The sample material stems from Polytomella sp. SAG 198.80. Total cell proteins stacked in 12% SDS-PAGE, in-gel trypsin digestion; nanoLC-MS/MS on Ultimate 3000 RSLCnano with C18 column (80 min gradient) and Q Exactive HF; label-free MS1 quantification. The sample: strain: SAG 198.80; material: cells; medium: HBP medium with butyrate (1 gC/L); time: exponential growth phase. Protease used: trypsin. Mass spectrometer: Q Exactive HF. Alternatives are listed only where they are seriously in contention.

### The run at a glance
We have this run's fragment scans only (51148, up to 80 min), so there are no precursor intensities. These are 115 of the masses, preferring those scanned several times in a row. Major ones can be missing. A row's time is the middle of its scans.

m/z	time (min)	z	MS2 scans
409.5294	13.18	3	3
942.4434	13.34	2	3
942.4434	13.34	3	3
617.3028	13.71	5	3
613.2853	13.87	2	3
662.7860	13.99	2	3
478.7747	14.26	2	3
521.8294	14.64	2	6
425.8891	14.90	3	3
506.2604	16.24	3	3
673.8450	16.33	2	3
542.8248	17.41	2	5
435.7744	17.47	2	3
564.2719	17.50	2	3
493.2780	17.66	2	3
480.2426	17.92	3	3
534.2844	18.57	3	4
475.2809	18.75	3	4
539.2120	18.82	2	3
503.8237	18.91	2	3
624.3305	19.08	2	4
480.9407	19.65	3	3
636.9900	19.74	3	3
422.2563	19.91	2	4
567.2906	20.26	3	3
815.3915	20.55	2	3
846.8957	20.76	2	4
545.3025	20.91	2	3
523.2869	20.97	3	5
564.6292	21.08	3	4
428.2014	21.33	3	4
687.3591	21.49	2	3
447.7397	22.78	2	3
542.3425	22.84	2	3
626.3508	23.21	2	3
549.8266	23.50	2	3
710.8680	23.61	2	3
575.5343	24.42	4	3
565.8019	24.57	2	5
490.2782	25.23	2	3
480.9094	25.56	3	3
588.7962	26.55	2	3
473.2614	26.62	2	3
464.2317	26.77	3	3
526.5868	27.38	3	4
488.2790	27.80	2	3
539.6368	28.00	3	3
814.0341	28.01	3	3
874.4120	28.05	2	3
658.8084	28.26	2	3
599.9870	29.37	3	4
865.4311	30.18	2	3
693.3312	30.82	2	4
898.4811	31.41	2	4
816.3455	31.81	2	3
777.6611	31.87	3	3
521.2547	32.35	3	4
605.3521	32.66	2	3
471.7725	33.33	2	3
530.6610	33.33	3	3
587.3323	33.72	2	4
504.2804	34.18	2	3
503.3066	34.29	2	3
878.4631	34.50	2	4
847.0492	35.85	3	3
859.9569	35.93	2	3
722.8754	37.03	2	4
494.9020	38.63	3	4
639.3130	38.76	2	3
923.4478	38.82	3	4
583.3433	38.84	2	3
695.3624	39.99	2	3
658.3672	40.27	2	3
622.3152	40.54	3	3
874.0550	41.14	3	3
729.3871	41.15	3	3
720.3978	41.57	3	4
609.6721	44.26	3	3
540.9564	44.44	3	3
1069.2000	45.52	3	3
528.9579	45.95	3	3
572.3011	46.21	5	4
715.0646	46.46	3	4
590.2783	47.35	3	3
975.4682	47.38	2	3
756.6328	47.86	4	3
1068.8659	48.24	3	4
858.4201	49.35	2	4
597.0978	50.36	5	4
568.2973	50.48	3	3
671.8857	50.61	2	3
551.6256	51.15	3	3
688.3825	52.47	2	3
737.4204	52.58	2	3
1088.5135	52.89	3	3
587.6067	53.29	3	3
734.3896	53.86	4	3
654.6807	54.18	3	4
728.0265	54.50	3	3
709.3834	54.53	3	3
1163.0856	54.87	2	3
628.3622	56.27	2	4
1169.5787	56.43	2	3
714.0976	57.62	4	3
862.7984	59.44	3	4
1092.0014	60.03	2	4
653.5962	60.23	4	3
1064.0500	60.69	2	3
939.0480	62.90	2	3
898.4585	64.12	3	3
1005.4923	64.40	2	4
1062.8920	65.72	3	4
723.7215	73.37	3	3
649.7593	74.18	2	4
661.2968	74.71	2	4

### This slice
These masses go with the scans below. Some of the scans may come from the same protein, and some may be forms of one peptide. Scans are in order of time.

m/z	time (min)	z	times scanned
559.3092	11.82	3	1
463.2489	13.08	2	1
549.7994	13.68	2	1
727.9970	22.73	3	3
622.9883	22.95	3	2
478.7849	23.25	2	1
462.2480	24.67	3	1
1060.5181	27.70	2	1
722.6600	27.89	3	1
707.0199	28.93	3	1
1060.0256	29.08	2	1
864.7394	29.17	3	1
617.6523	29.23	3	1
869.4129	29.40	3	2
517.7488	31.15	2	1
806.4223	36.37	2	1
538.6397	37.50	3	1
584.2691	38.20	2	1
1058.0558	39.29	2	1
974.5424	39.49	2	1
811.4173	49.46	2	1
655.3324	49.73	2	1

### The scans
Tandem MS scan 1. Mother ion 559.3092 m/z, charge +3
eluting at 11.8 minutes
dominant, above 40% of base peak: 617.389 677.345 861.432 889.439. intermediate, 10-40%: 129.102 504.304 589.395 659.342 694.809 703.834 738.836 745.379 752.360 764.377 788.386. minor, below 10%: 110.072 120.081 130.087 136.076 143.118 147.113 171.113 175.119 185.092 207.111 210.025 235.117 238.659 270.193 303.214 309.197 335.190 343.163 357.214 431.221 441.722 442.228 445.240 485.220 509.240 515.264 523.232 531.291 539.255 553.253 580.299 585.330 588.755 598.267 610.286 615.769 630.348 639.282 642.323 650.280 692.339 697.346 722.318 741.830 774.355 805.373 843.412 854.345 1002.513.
Rank 1: LRPHLPTPSPSSATSK
Reliability: 99%
Not ruled out: none
Protein: Uncharacterized protein (PPAR00522_LOCUS5319, A0A7S0YCN0, Polytomella parva)
Identified fragments:
ion	m/z
immonium H	110.07
y1-H2O	129.10
y1-NH3	130.09
y1	147.11
b3-H2O^2	175.12
internal PS	185.09
internal PH	235.12
b2	270.19
b5^2	309.20
y3	335.19
internal PSSA	343.16
y9^2	431.22
b4	504.30
y6	580.30
a5	589.40
b5	617.39
y7-H2O	659.34
y7	677.35
y8	764.38
y9-H2O	843.41
y9	861.43

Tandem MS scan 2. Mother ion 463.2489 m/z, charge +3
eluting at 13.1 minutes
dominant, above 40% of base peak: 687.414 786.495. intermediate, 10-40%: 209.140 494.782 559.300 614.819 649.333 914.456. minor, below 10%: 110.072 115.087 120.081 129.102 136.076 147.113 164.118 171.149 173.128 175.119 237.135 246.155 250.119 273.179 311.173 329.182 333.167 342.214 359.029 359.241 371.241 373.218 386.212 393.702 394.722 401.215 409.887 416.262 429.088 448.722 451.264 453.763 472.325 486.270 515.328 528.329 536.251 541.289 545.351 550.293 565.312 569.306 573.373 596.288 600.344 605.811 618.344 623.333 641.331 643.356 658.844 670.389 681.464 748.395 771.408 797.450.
Rank 1: AAQESLQDTLRR
Reliability: 99%
Not ruled out: none
Protein: Uncharacterized protein (PPAR00522_LOCUS20864, A0A7S0VIL0, Polytomella parva)
Identified fragments:
ion	m/z
a2	115.09
y1	175.12
y4^2	273.18
internal SLQ-H2O	311.17
internal SLQ	329.18
internal TLR	371.24
y6-NH3^2	386.21
y6^2	394.72
y7^2	451.26
y8-NH3^2	486.27
y8^2	494.78
y4-NH3	528.33
y4	545.35
y9-H2O^2	550.29
y9^2	559.30
y10-NH3^2	614.82
y10^2	623.33
y5-NH3	643.36
y11^2	658.84
y6-NH3	771.41

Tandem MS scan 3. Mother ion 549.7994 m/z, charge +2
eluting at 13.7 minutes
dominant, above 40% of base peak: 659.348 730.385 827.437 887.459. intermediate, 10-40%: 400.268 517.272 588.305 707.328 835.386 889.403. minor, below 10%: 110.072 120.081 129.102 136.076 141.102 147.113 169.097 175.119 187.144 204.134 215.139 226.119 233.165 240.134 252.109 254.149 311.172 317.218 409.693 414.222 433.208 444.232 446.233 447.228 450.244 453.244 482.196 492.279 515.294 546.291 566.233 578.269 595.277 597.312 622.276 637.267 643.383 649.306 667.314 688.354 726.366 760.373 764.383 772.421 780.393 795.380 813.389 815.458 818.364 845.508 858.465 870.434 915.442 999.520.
Rank 1: GTLPAAAAAAER
Reliability: 99%
Not ruled out: none
Protein: Uncharacterized protein (PPAR00522_LOCUS5319, A0A7S0YCN0, Polytomella parva)
Identified fragments:
ion	m/z
internal PA-CO	141.10
internal PA	169.10
y1	175.12
internal TL-CO	187.14
internal TL	215.14
internal PAA	240.13
b3-H2O	254.15
internal PAAA	311.17
y9^2	414.22
y4	446.23
internal PAAAAA	453.24
y5	517.27
y6	588.31
y7	659.35
y8	730.39
y9	827.44

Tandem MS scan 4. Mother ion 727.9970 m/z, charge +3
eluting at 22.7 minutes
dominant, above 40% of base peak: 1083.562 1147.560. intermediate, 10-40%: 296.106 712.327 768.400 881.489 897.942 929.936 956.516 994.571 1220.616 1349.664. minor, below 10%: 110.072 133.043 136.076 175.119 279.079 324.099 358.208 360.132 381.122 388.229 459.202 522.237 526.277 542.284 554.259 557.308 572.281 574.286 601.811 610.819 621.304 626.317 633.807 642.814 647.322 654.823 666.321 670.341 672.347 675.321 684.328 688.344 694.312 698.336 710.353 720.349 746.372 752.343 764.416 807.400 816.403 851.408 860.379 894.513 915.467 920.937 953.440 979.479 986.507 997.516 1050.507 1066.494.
Rank 1: C(+57.02)YGTSSLEHPAVQMVAM(+15.99)ER
Reliability: 98%
Not ruled out: none
Protein: sulfate adenylyltransferase (PPAR00522_LOCUS951, A0A7S0UMV0, Polytomella parva)
Identified fragments:
ion	m/z
immonium H	110.07
a1	133.04
immonium Y	136.08
y1	175.12
a2	296.11
b2	324.10
b3	381.12
y4	522.24
y10-CH4SO^2	542.28
y5-CH4SO	557.31
y10^2	574.29
y5	621.30
y11-H2O^2	633.81
y11^2	642.81
y6-CH4SO	688.34
y12-H2O^2	698.34
y6	752.34
y14^2	807.40
y7-CH4SO	816.40
y17-CH4SO^2	897.94
y8-CH4SO	915.47
y17-H2O^2	920.94
y17^2	929.94
y8	979.48
y9-CH4SO	986.51
y9	1050.51
y10-CH4SO	1083.56
y10	1147.56
y11-CH4SO	1220.62
y12-CH4SO	1349.66

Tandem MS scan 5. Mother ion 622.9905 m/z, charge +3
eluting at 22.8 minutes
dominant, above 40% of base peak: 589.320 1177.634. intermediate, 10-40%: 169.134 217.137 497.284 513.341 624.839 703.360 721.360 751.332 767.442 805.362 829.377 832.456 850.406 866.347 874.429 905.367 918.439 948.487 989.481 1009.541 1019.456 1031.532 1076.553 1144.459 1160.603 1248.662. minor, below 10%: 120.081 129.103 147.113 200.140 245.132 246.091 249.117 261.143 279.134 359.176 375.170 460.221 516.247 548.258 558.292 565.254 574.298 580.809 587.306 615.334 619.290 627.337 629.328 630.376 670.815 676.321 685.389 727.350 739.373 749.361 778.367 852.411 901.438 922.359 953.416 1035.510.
Rank 1: LMNLM(+15.99)APANQHQELIK
Reliability: 95%
Not ruled out: none
Protein: sulfate adenylyltransferase (PPAR00522_LOCUS951, A0A7S0UMV0, Polytomella parva)
Identified fragments:
ion	m/z
y1-H2O	129.10
y1	147.11
a2	217.14
b2	245.13
b3	359.18
internal NLM(+15.99)	375.17
internal PANQH	548.26
y10-NH3^2	580.81
y10^2	589.32
b5	619.29
y11^2	624.84
y5	630.38
internal PANQHQ	676.32
y6	767.44
b15-NH3^2	852.41
y8	1009.54
y10-NH3	1160.60
y10	1177.63
y11	1248.66

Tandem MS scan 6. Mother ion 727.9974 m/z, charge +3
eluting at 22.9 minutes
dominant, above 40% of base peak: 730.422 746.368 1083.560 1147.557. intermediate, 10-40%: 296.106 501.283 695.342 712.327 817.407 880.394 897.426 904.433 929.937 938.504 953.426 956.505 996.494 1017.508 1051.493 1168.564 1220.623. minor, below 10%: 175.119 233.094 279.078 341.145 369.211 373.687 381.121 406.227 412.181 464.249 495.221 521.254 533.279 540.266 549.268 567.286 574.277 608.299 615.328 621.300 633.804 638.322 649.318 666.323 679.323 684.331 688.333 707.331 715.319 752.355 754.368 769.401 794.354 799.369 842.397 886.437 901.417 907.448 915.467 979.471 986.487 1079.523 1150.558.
The same precursor as scan 4 and at about the same time. Recurring here: scan 4's b3, y1, y5, y6, y8, y10, y10^2 and y17^2.
Rank 1: C(+57.02)YGTSSLEHPAVQMVAM(+15.99)ER
Reliability: 90%
Not ruled out: C(+57.02)YGTSSLEHPAVQM(+15.99)VAMER (10%)
Protein: sulfate adenylyltransferase (PPAR00522_LOCUS951, A0A7S0UMV0, Polytomella parva)
Identified fragments under the best match:
ion	m/z
y1	175.12
a2	296.11
b3	381.12
y10^2	574.28
y5	621.30
y11-H2O^2	633.80
y12^2	707.33
y6	752.36
y15-NH3^2	842.40
y7	880.39
y16^2	901.42
y8-CH4SO	915.47
y17^2	929.94
y8	979.47
y10-CH4SO	1083.56
y10	1147.56
y11-CH4SO	1220.62

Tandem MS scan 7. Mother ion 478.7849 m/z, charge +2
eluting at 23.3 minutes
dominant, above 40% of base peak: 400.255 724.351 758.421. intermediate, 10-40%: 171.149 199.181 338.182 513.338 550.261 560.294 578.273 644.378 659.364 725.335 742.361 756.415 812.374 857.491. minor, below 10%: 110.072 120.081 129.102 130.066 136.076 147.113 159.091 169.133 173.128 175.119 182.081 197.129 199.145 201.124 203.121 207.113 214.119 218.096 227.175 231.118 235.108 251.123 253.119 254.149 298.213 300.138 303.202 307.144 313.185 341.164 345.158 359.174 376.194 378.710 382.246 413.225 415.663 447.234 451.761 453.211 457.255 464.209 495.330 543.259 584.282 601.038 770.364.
Rank 1: VVNMLPGVK
Reliability: 99%
Not ruled out: none
Protein: Large ribosomal subunit protein uL6 alpha-beta domain-containing protein (PPAR00522_LOCUS15896, A0A6U0XEJ6, Polytomella parva)
Identified fragments:
ion	m/z
y1-H2O	129.10
y1	147.11
a2	171.15
b2	199.15
internal PGV	254.15
y3	303.20
b3	313.19
internal VNM	345.16
internal NML	359.17
y4-H2O	382.25
y4	400.26
y5	513.34
y6	644.38
y7	758.42
y8	857.49

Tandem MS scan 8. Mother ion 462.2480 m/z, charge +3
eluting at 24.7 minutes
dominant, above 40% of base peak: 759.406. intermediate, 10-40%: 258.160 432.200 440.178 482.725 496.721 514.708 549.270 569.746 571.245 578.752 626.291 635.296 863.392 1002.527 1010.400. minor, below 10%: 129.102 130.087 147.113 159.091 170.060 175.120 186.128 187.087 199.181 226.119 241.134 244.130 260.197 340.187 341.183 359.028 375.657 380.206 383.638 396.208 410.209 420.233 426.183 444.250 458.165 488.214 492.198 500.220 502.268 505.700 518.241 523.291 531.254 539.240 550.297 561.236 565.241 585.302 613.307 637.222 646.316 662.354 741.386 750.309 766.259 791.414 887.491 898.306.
Rank 1: WVPDKPLEC(+57.02)LK
Reliability: 99%
Not ruled out: none
Protein: sulfate adenylyltransferase (PPAR00522_LOCUS951, A0A7S0UMV0, Polytomella parva)
Identified fragments:
ion	m/z
y1-H2O	129.10
y1-NH3	130.09
y1	147.11
immonium W	159.09
a2	258.16
y2	260.20
internal PLE	340.19
internal PDK	341.18
y6^2	380.21
y3	420.23
y7^2	444.25
internal PLEC(+57.02)	500.22
y4-H2O	531.25
y4	549.27
y9^2	550.30
y5	662.35
y6	759.41
y7	887.49
y8	1002.53

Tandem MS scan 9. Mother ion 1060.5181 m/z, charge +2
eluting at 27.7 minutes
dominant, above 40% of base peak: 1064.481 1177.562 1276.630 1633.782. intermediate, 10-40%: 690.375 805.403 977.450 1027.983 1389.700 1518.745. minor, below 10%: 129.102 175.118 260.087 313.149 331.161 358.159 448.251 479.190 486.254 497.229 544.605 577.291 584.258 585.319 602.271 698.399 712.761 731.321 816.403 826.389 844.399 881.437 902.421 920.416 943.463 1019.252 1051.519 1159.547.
Rank 1: SDGVKDELVLSGN(+0.98)DIESVSR
Reliability: 98%
Not ruled out: none
Protein: Large ribosomal subunit protein uL6 alpha-beta domain-containing protein (PPAR00522_LOCUS15896, A0A6U0XEJ6, Polytomella parva)
Identified fragments:
ion	m/z
y1	175.12
b3	260.09
internal DEL	358.16
y4	448.25
internal KDEL	486.25
y5	577.29
b6-H2O	584.26
b6	602.27
y6	690.38
b7	731.32
y7	805.40
a8	816.40
b8-H2O	826.39
b8	844.40
y16^2	881.44
y8-H2O	902.42
y8	920.42
b9	943.46
y9	977.45
p-H2O^2	1051.52
y10	1064.48
y11-H2O	1159.55
y11	1177.56
y12	1276.63
y13	1389.70
y14	1518.75
y15	1633.78

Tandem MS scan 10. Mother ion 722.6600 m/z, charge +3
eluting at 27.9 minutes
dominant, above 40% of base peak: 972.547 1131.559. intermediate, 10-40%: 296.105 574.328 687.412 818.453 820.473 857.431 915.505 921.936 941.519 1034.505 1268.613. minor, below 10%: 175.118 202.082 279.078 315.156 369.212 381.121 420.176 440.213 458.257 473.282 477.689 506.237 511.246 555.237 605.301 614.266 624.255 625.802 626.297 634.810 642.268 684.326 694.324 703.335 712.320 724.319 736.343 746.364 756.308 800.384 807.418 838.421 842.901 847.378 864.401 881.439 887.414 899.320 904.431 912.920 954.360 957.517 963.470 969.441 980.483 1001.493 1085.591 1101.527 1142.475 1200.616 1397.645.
Compared with scan 4, the neutral mass is about 16.01 Da lighter. The peaks in common include scan 4's b3 and y1. Moved by the same mass: that scan's y4 to 506.24, y5 to 605.30, y6 to 736.34, y8 to 963.47, y9 to 1034.51.
Rank 1: C(+57.02)YGTSSLEHPAVQMVAMER
Reliability: 99%
Not ruled out: none
Protein: sulfate adenylyltransferase (PPAR00522_LOCUS951, A0A7S0UMV0, Polytomella parva)
Identified fragments:
ion	m/z
y1	175.12
a2	296.11
b3	381.12
y4	506.24
y5	605.30
y11-H2O^2	625.80
y11-NH3^2	626.30
y11^2	634.81
y6	736.34
y15^2	842.90
y7-NH3	847.38
y7	864.40
y17-H2O^2	912.92
y17^2	921.94
y8	963.47
y9	1034.51
y10	1131.56
y11	1268.61
y12	1397.65

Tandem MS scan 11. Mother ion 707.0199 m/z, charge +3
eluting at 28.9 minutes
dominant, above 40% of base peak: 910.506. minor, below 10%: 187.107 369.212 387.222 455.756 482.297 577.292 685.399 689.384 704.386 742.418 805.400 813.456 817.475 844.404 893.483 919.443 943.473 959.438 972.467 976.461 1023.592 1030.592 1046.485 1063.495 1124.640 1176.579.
Compared with scan 9, the neutral mass is about 0.98 Da lighter. Shared peaks include that scan's b8, b9, y5 and y7. Moved by the same mass: that scan's y8 to 919.44, y9 to 976.46, y10 to 1063.50, y11 to 1176.58.
Rank 1: SDGVKDELVLSGNDIESVSR
Reliability: 90%
Not ruled out: none
Protein: Large ribosomal subunit protein uL6 alpha-beta domain-containing protein (PPAR00522_LOCUS15896, A0A6U0XEJ6, Polytomella parva)
Identified fragments:
ion	m/z
y5	577.29
y7	805.40
b8	844.40
y8	919.44
b9	943.47
y9-NH3	959.44
y9	976.46
y10	1063.50
y11	1176.58

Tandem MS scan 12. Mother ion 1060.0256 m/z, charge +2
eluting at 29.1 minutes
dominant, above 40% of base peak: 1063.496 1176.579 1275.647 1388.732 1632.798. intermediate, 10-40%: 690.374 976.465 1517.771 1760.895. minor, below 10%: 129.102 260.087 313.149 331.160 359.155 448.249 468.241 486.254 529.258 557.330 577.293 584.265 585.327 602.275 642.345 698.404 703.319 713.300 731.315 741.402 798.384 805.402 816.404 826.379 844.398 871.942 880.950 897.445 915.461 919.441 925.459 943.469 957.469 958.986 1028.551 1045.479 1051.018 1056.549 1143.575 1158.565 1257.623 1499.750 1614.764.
The same neutral mass as scan 11, in a different charge state and at about the same time. The peaks in common include that scan's b8, b9, y5, y7, y8, y9, y10 and y11.
Rank 1: SDGVKDELVLSGNDIESVSR
Reliability: 99%
Not ruled out: none
Protein: Large ribosomal subunit protein uL6 alpha-beta domain-containing protein (PPAR00522_LOCUS15896, A0A6U0XEJ6, Polytomella parva)
Identified fragments:
ion	m/z
b3	260.09
a4	331.16
b4	359.16
y4	448.25
internal KDEL	486.25
y5	577.29
b6-H2O	584.27
b6	602.28
y6	690.37
a7	703.32
b7-H2O	713.30
b7	731.32
y7	805.40
a8	816.40
b8	844.40
y16-H2O^2	871.94
y16^2	880.95
y8	919.44
b9-H2O	925.46
b9	943.47
y18^2	958.99
y9	976.47
a10	1028.55
y10-H2O	1045.48
p-H2O^2	1051.02
b10	1056.55
y10	1063.50
b11	1143.58
y11-H2O	1158.57
y11	1176.58
y12	1275.65
y13	1388.73
y14-H2O	1499.75
y14	1517.77
y15	1632.80
y16	1760.90

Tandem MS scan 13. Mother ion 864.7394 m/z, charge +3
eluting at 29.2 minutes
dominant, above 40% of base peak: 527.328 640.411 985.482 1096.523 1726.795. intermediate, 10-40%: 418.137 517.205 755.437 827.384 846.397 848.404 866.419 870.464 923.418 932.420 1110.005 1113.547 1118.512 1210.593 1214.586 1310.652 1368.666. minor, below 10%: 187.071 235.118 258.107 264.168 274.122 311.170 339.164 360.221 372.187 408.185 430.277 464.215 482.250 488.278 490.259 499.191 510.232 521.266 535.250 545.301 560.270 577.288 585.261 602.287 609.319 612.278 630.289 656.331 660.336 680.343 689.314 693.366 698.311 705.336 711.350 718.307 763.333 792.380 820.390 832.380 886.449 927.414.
Rank 1: EGAVC(+57.02)LVHPTC(+57.02)GPTQDDDIPGVVR
Reliability: 99%
Not ruled out: none
Protein: sulfate adenylyltransferase (PPAR00522_LOCUS951, A0A7S0UMV0, Polytomella parva)
Identified fragments:
ion	m/z
b2	187.07
internal HP	235.12
b3	258.11
y5^2	264.17
internal C(+57.02)L	274.12
b4-H2O	339.16
y4	430.28
b5-H2O	499.19
b5	517.21
y5	527.33
b6-H2O	612.28
b6	630.29
y6	640.41
y12^2	656.33
b7-H2O	711.35
y7	755.44
b8-H2O	848.40
b8	866.42
y8	870.46
y9	985.48
y10-NH3	1096.52
y20-NH3^2	1110.01
y10	1113.55
y20^2	1118.51
y11	1214.59
y13	1368.67
y16	1726.80

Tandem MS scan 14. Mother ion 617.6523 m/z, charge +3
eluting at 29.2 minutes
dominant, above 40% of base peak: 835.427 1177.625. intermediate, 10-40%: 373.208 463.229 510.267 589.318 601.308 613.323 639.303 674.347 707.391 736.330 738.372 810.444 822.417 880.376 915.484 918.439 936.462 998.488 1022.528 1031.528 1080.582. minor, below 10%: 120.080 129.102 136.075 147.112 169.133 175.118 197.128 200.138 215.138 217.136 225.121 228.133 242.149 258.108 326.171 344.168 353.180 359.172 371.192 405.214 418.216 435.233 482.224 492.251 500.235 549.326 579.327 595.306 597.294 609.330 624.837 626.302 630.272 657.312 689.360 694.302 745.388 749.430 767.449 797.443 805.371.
Compared with scan 5, this peptide measures about 16.01 Da lighter. Recurring here: scan 5's b3, y1, y6, y10, y10^2 and y11^2.
Rank 1: LMNLMAPANQHQELIK
Reliability: 90%
Not ruled out: none
Protein: sulfate adenylyltransferase (PPAR00522_LOCUS951, A0A7S0UMV0, Polytomella parva)
Identified fragments:
ion	m/z
y1-H2O	129.10
y1	147.11
a2	217.14
internal QEL-H2O	353.18
b3	359.17
internal QEL	371.19
y10^2	589.32
y11^2	624.84
b6-NH3	657.31
b6	674.35
y6-H2O	749.43
y6	767.45
y9	1080.58
y10	1177.63
Looks chimeric with: SANEVEVALNDGTSTTLK, charge 3, m/z 616.97; its peaks: y5 549.33, b6 630.27, y7 707.39, y8 822.42, y9 936.46

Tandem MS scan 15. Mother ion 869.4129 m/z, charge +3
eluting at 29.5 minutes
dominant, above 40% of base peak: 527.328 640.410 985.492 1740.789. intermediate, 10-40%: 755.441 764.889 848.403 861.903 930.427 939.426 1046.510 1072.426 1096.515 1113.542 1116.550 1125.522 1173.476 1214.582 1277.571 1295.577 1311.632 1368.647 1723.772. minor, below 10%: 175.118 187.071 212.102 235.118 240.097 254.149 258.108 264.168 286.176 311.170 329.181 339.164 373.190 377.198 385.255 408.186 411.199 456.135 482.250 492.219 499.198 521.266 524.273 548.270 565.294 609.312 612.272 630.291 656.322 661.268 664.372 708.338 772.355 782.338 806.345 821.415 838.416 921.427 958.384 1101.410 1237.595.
Relative to scan 13, this peptide measures about 14.02 Da heavier. Shared peaks include scan 13's y5^2, y6, y7, y9, y10, y11, y12^2 and y13. Shifted by that mass, divided by the ion's charge: that scan's y16 to 1740.79, y20^2 to 1125.52.
Rank 1: EGAVC(+57.02)LVHPTC(+71.04)GPTQDDDIPGVVR
Reliability: 75%
Not ruled out: none
Protein: sulfate adenylyltransferase (PPAR00522_LOCUS951, A0A7S0UMV0, Polytomella parva), if the peptide is right
Identified fragments:
ion	m/z
y1	175.12
b2	187.07
internal HP	235.12
b3-H2O	240.10
internal PGV	254.15
b3	258.11
y5^2	264.17
b4-H2O	339.16
internal VC(+57.02)L	373.19
b5-H2O	499.20
y5	527.33
y10-H2O^2	548.27
b6-H2O	612.27
b6	630.29
y6	640.41
y12^2	656.32
y7	755.44
b8-H2O	848.40
y16-H2O^2	861.90
y17-H2O^2	930.43
y17^2	939.43
y9	985.49
b10-H2O	1046.51
y10-NH3	1096.52
y10	1113.54
y20-H2O^2	1116.55
y20^2	1125.52
y11	1214.58
b12-H2O	1277.57
b12	1295.58
y12	1311.63
y13	1368.65
y16-NH3	1723.77
y16	1740.79

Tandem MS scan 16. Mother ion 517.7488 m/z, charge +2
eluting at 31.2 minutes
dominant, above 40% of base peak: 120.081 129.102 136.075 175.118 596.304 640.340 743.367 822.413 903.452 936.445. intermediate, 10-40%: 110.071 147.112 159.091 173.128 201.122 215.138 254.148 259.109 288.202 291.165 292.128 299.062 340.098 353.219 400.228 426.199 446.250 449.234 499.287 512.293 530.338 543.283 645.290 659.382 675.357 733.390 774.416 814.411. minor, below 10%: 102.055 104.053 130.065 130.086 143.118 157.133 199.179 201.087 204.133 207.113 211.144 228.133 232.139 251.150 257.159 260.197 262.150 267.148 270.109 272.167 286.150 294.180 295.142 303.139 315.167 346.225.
Rank 1: SGFFFGTGSK
Reliability: 98%
Not ruled out: none
Protein: Uncharacterized protein (PPAR00522_LOCUS21763, A0A7S0YQU7, Polytomella parva)
Identified fragments:
ion	m/z
immonium F	120.08
y1-H2O	129.10
y1-NH3	130.09
y1	147.11
y3	291.17
b3	292.13
y5	449.23
y6	596.30
y7	743.37

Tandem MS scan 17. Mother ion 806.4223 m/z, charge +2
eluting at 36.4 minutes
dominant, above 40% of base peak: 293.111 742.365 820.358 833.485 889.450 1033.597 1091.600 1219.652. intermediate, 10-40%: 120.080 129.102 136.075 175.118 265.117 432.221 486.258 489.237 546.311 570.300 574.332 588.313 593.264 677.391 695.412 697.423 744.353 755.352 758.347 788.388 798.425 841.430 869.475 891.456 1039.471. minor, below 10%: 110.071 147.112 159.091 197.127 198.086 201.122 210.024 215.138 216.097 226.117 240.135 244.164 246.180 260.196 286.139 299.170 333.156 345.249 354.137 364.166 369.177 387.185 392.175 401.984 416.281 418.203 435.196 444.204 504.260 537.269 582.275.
Rank 1: YEVGETVGVGGFAVVK with an M+1 precursor
Reliability: 99%
Not ruled out: none
Protein: Protein kinase domain-containing protein (PPAR00522_LOCUS12280, A0A7S0YHC5, Polytomella parva)
Identified fragments:
ion	m/z
immonium F	120.08
y1-H2O	129.10
immonium Y	136.08
y1	147.11
y2	246.18
a2	265.12
internal EVG	286.14
b2	293.11
internal GGFA	333.16
y3	345.25
internal VGET	387.19
b3	392.18
y4	416.28
y7	677.39
y9	833.49
y11	1033.60
y13	1219.65

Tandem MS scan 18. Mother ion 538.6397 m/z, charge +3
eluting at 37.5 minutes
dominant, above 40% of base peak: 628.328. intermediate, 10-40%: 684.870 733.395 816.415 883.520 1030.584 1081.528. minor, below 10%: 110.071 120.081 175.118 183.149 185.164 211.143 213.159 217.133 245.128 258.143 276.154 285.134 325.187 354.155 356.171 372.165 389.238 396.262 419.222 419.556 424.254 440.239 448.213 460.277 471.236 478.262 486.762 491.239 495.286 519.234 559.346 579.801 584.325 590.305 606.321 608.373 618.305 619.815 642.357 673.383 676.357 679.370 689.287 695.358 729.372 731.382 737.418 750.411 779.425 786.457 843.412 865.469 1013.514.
Rank 1: LVYAHFPINVAIEK
Reliability: 99%
Not ruled out: none
Protein: Large ribosomal subunit protein uL6 alpha-beta domain-containing protein (PPAR00522_LOCUS15896, A0A6U0XEJ6, Polytomella parva)
Identified fragments:
ion	m/z
immonium H	110.07
immonium F	120.08
a2	185.16
b2	213.16
y2-H2O	258.14
y2	276.15
internal PIN	325.19
internal AHF	356.17
internal YAH	372.17
y3	389.24
internal PINV	424.25
y4	460.28
internal VYAH	471.24
internal YAHF	519.23
y5	559.35
b5	584.33
internal PINVAI	608.37
y6	673.38
b6	731.38
y7	786.46
y8	883.52
y9	1030.58

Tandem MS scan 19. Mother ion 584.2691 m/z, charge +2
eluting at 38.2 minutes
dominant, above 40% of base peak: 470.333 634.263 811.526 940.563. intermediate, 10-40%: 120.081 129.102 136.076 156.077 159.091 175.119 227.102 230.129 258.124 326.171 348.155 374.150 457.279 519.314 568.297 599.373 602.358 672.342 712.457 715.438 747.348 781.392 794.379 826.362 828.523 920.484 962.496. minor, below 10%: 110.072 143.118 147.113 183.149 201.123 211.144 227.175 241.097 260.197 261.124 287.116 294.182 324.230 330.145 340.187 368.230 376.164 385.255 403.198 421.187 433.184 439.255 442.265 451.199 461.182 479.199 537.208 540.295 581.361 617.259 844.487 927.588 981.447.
Rank 1: WAYLPYSMH
Reliability: 99%
Not ruled out: none
Protein: sulfate adenylyltransferase (PPAR00522_LOCUS951, A0A7S0UMV0, Polytomella parva)
Identified fragments:
ion	m/z
immonium H	110.07
immonium Y	136.08
y1	156.08
immonium W	159.09
a2	230.13
b2	258.12
y2	287.12
internal PYS-H2O	330.15
internal PYS	348.16
y3	374.15
b3	421.19
y4	537.21
y5	634.26
y6	747.35
b6	794.38
y8	981.45

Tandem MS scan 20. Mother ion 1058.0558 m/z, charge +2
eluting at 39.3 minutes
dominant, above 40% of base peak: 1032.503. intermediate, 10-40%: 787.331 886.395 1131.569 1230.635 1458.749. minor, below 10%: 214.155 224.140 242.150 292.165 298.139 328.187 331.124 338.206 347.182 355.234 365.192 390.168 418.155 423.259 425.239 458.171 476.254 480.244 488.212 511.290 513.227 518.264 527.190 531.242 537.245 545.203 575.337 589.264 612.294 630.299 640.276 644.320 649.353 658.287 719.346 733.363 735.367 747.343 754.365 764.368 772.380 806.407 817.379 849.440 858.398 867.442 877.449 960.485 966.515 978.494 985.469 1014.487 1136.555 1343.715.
Rank 1: QLISSQDIVVPEAC(+57.02)SIEVK
Reliability: 99%
Not ruled out: none
Protein: Large ribosomal subunit protein uL6 alpha-beta domain-containing protein (PPAR00522_LOCUS15896, A0A6U0XEJ6, Polytomella parva)
Identified fragments:
ion	m/z
a2	214.16
b2-H2O	224.14
b2	242.15
internal PEA	298.14
internal DIV	328.19
internal SQD	331.12
b3-NH3	338.21
b3	355.23
internal SSQD	418.16
b4-NH3	425.24
internal PEAC(+57.02)	458.17
b5-H2O	511.29
internal PEAC(+57.02)S	545.20
y5	575.34
internal PEAC(+57.02)SI	658.29
y6	735.37
b7-H2O	754.37
b7	772.38
y7	806.41
b9-H2O	966.52
y9-H2O	1014.49
y9	1032.50
y10	1131.57
y11	1230.64
y12	1343.72
y13	1458.75

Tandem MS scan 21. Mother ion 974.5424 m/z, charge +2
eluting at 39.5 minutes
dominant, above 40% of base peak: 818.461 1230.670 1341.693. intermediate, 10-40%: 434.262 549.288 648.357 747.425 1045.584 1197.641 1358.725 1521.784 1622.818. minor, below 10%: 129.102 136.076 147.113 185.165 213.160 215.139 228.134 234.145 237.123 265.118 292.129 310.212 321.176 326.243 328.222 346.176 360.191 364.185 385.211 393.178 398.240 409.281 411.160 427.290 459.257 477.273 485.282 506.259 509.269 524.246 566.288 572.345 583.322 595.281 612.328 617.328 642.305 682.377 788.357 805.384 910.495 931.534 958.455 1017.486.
Rank 1: VLLTYQGQNIAVVDISSK
Reliability: 99%
Not ruled out: none
Protein: sulfate adenylyltransferase (PPAR00522_LOCUS951, A0A7S0UMV0, Polytomella parva)
Identified fragments:
ion	m/z
y1-H2O	129.10
immonium Y	136.08
y1	147.11
a2	185.17
b2	213.16
internal LT	215.14
internal NI	228.13
y2	234.15
internal TY-CO	237.12
internal TY	265.12
internal YQ	292.13
internal LLT-H2O	310.21
y3	321.18
b3	326.24
internal LLT	328.22
internal TYQ	393.18
internal NIAV	398.24
b4-H2O	409.28
b4	427.29
y4	434.26
internal LTYQ	506.26
y5	549.29
b5-H2O	572.35
y6	648.36
y7	747.43
y8	818.46
y9	931.53
y10	1045.58
y12	1230.67
y13-NH3	1341.69
y13	1358.73
y14	1521.78
y15	1622.82

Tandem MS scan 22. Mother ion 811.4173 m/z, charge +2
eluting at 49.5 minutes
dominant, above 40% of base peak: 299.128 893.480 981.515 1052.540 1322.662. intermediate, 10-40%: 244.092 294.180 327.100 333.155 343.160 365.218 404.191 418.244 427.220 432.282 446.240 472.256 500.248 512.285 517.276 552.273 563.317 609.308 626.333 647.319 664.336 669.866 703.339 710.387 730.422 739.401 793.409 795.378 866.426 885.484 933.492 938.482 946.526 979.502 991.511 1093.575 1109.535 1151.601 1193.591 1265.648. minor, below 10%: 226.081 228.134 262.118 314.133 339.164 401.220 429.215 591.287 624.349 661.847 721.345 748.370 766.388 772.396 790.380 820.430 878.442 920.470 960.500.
Rank 1: ENINVNEVFMTIAK
Reliability: 99%
Not ruled out: none
Protein: Uncharacterized protein (PPAR00522_LOCUS13082, A0A7S0V162, Polytomella parva)
Identified fragments:
ion	m/z
b2-H2O	226.08
b2	244.09
b3-H2O	339.16
y4	432.28
b5-H2O	552.27
y5	563.32
y6	710.39
y9	1052.54
y10	1151.60
y11	1265.65

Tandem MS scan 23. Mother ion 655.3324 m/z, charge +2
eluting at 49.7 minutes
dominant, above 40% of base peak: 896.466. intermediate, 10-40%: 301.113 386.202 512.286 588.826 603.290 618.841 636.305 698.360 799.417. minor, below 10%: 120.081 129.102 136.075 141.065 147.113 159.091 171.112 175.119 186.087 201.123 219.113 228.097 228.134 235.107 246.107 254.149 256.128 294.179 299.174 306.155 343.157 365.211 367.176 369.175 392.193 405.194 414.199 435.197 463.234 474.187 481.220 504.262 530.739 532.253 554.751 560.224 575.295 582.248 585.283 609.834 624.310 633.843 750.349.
Rank 1: GGADIPTWFAFK
Reliability: 99%
Not ruled out: none
Protein: sulfate adenylyltransferase (PPAR00522_LOCUS951, A0A7S0UMV0, Polytomella parva)
Identified fragments:
ion	m/z
immonium F	120.08
y1-H2O	129.10
y1	147.11
immonium W	159.09
b3	186.09
internal FA	219.11
y2	294.18
b4	301.11
a5	386.20
internal WFA	405.19
b5	414.20
y4	512.29
internal PTWF	532.25
internal PTWFA	603.29
y5	698.36
y6	799.42
y7	896.47

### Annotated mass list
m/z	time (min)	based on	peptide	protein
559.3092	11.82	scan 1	LRPHLPTPSPSSATSK	Uncharacterized protein (A0A7S0YCN0)
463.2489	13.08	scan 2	AAQESLQDTLRR	Uncharacterized protein (A0A7S0VIL0)
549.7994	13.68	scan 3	GTLPAAAAAAER	Uncharacterized protein (A0A7S0YCN0)
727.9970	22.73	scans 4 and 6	C(+57.02)YGTSSLEHPAVQMVAM(+15.99)ER	sulfate adenylyltransferase (A0A7S0UMV0)
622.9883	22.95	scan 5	LMNLM(+15.99)APANQHQELIK	sulfate adenylyltransferase (A0A7S0UMV0)
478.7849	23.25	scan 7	VVNMLPGVK	Large ribosomal subunit protein uL6 alpha-beta domain-containing protein (A0A6U0XEJ6)
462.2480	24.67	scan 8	WVPDKPLEC(+57.02)LK	sulfate adenylyltransferase (A0A7S0UMV0)
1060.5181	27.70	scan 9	SDGVKDELVLSGN(+0.98)DIESVSR	Large ribosomal subunit protein uL6 alpha-beta domain-containing protein (A0A6U0XEJ6)
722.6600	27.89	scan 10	C(+57.02)YGTSSLEHPAVQMVAMER	sulfate adenylyltransferase (A0A7S0UMV0)
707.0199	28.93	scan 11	SDGVKDELVLSGNDIESVSR	Large ribosomal subunit protein uL6 alpha-beta domain-containing protein (A0A6U0XEJ6)
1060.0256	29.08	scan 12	SDGVKDELVLSGNDIESVSR	Large ribosomal subunit protein uL6 alpha-beta domain-containing protein (A0A6U0XEJ6)
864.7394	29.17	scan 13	EGAVC(+57.02)LVHPTC(+57.02)GPTQDDDIPGVVR	sulfate adenylyltransferase (A0A7S0UMV0)
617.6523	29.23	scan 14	LMNLMAPANQHQELIK	sulfate adenylyltransferase (A0A7S0UMV0)
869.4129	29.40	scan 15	EGAVC(+57.02)LVHPTC(+71.04)GPTQDDDIPGVVR (uncertain)	sulfate adenylyltransferase (A0A7S0UMV0), if the peptide is right
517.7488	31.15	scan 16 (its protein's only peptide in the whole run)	SGFFFGTGSK	Uncharacterized protein (A0A7S0YQU7) (rests on one peptide)
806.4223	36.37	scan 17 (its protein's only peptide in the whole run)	YEVGETVGVGGFAVVK with an M+1 precursor	Protein kinase domain-containing protein (A0A7S0YHC5) (rests on one peptide)
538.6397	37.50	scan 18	LVYAHFPINVAIEK	Large ribosomal subunit protein uL6 alpha-beta domain-containing protein (A0A6U0XEJ6)
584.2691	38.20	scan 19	WAYLPYSMH	sulfate adenylyltransferase (A0A7S0UMV0)
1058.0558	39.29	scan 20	QLISSQDIVVPEAC(+57.02)SIEVK	Large ribosomal subunit protein uL6 alpha-beta domain-containing protein (A0A6U0XEJ6)
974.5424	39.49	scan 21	VLLTYQGQNIAVVDISSK	sulfate adenylyltransferase (A0A7S0UMV0)
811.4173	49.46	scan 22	ENINVNEVFMTIAK	Uncharacterized protein (A0A7S0V162)
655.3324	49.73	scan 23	GGADIPTWFAFK	sulfate adenylyltransferase (A0A7S0UMV0)

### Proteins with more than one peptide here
- Scans 1 and 3: 2 peptides of Uncharacterized protein (PPAR00522_LOCUS5319, A0A7S0YCN0, Polytomella parva). These scans cover residues 68-79 and 172-187 of its 334 residues.
- Scans 4, 5, 6, 8, 10, 13, 14, 19, 21 and 23: 7 peptides of sulfate adenylyltransferase (PPAR00522_LOCUS951, A0A7S0UMV0, Polytomella parva). These scans cover residues 65-80, 150-197, 262-285, 303-311 and 413-424 of its 437 residues. Scan 15 may belong here too.
- Scans 7, 9, 11, 12, 18 and 20: 4 peptides of Large ribosomal subunit protein uL6 alpha-beta domain-containing protein (PPAR00522_LOCUS15896, A0A6U0XEJ6, Polytomella parva). These scans cover residues 3-21, 95-108, 126-134 and 138-157 of its 190 residues.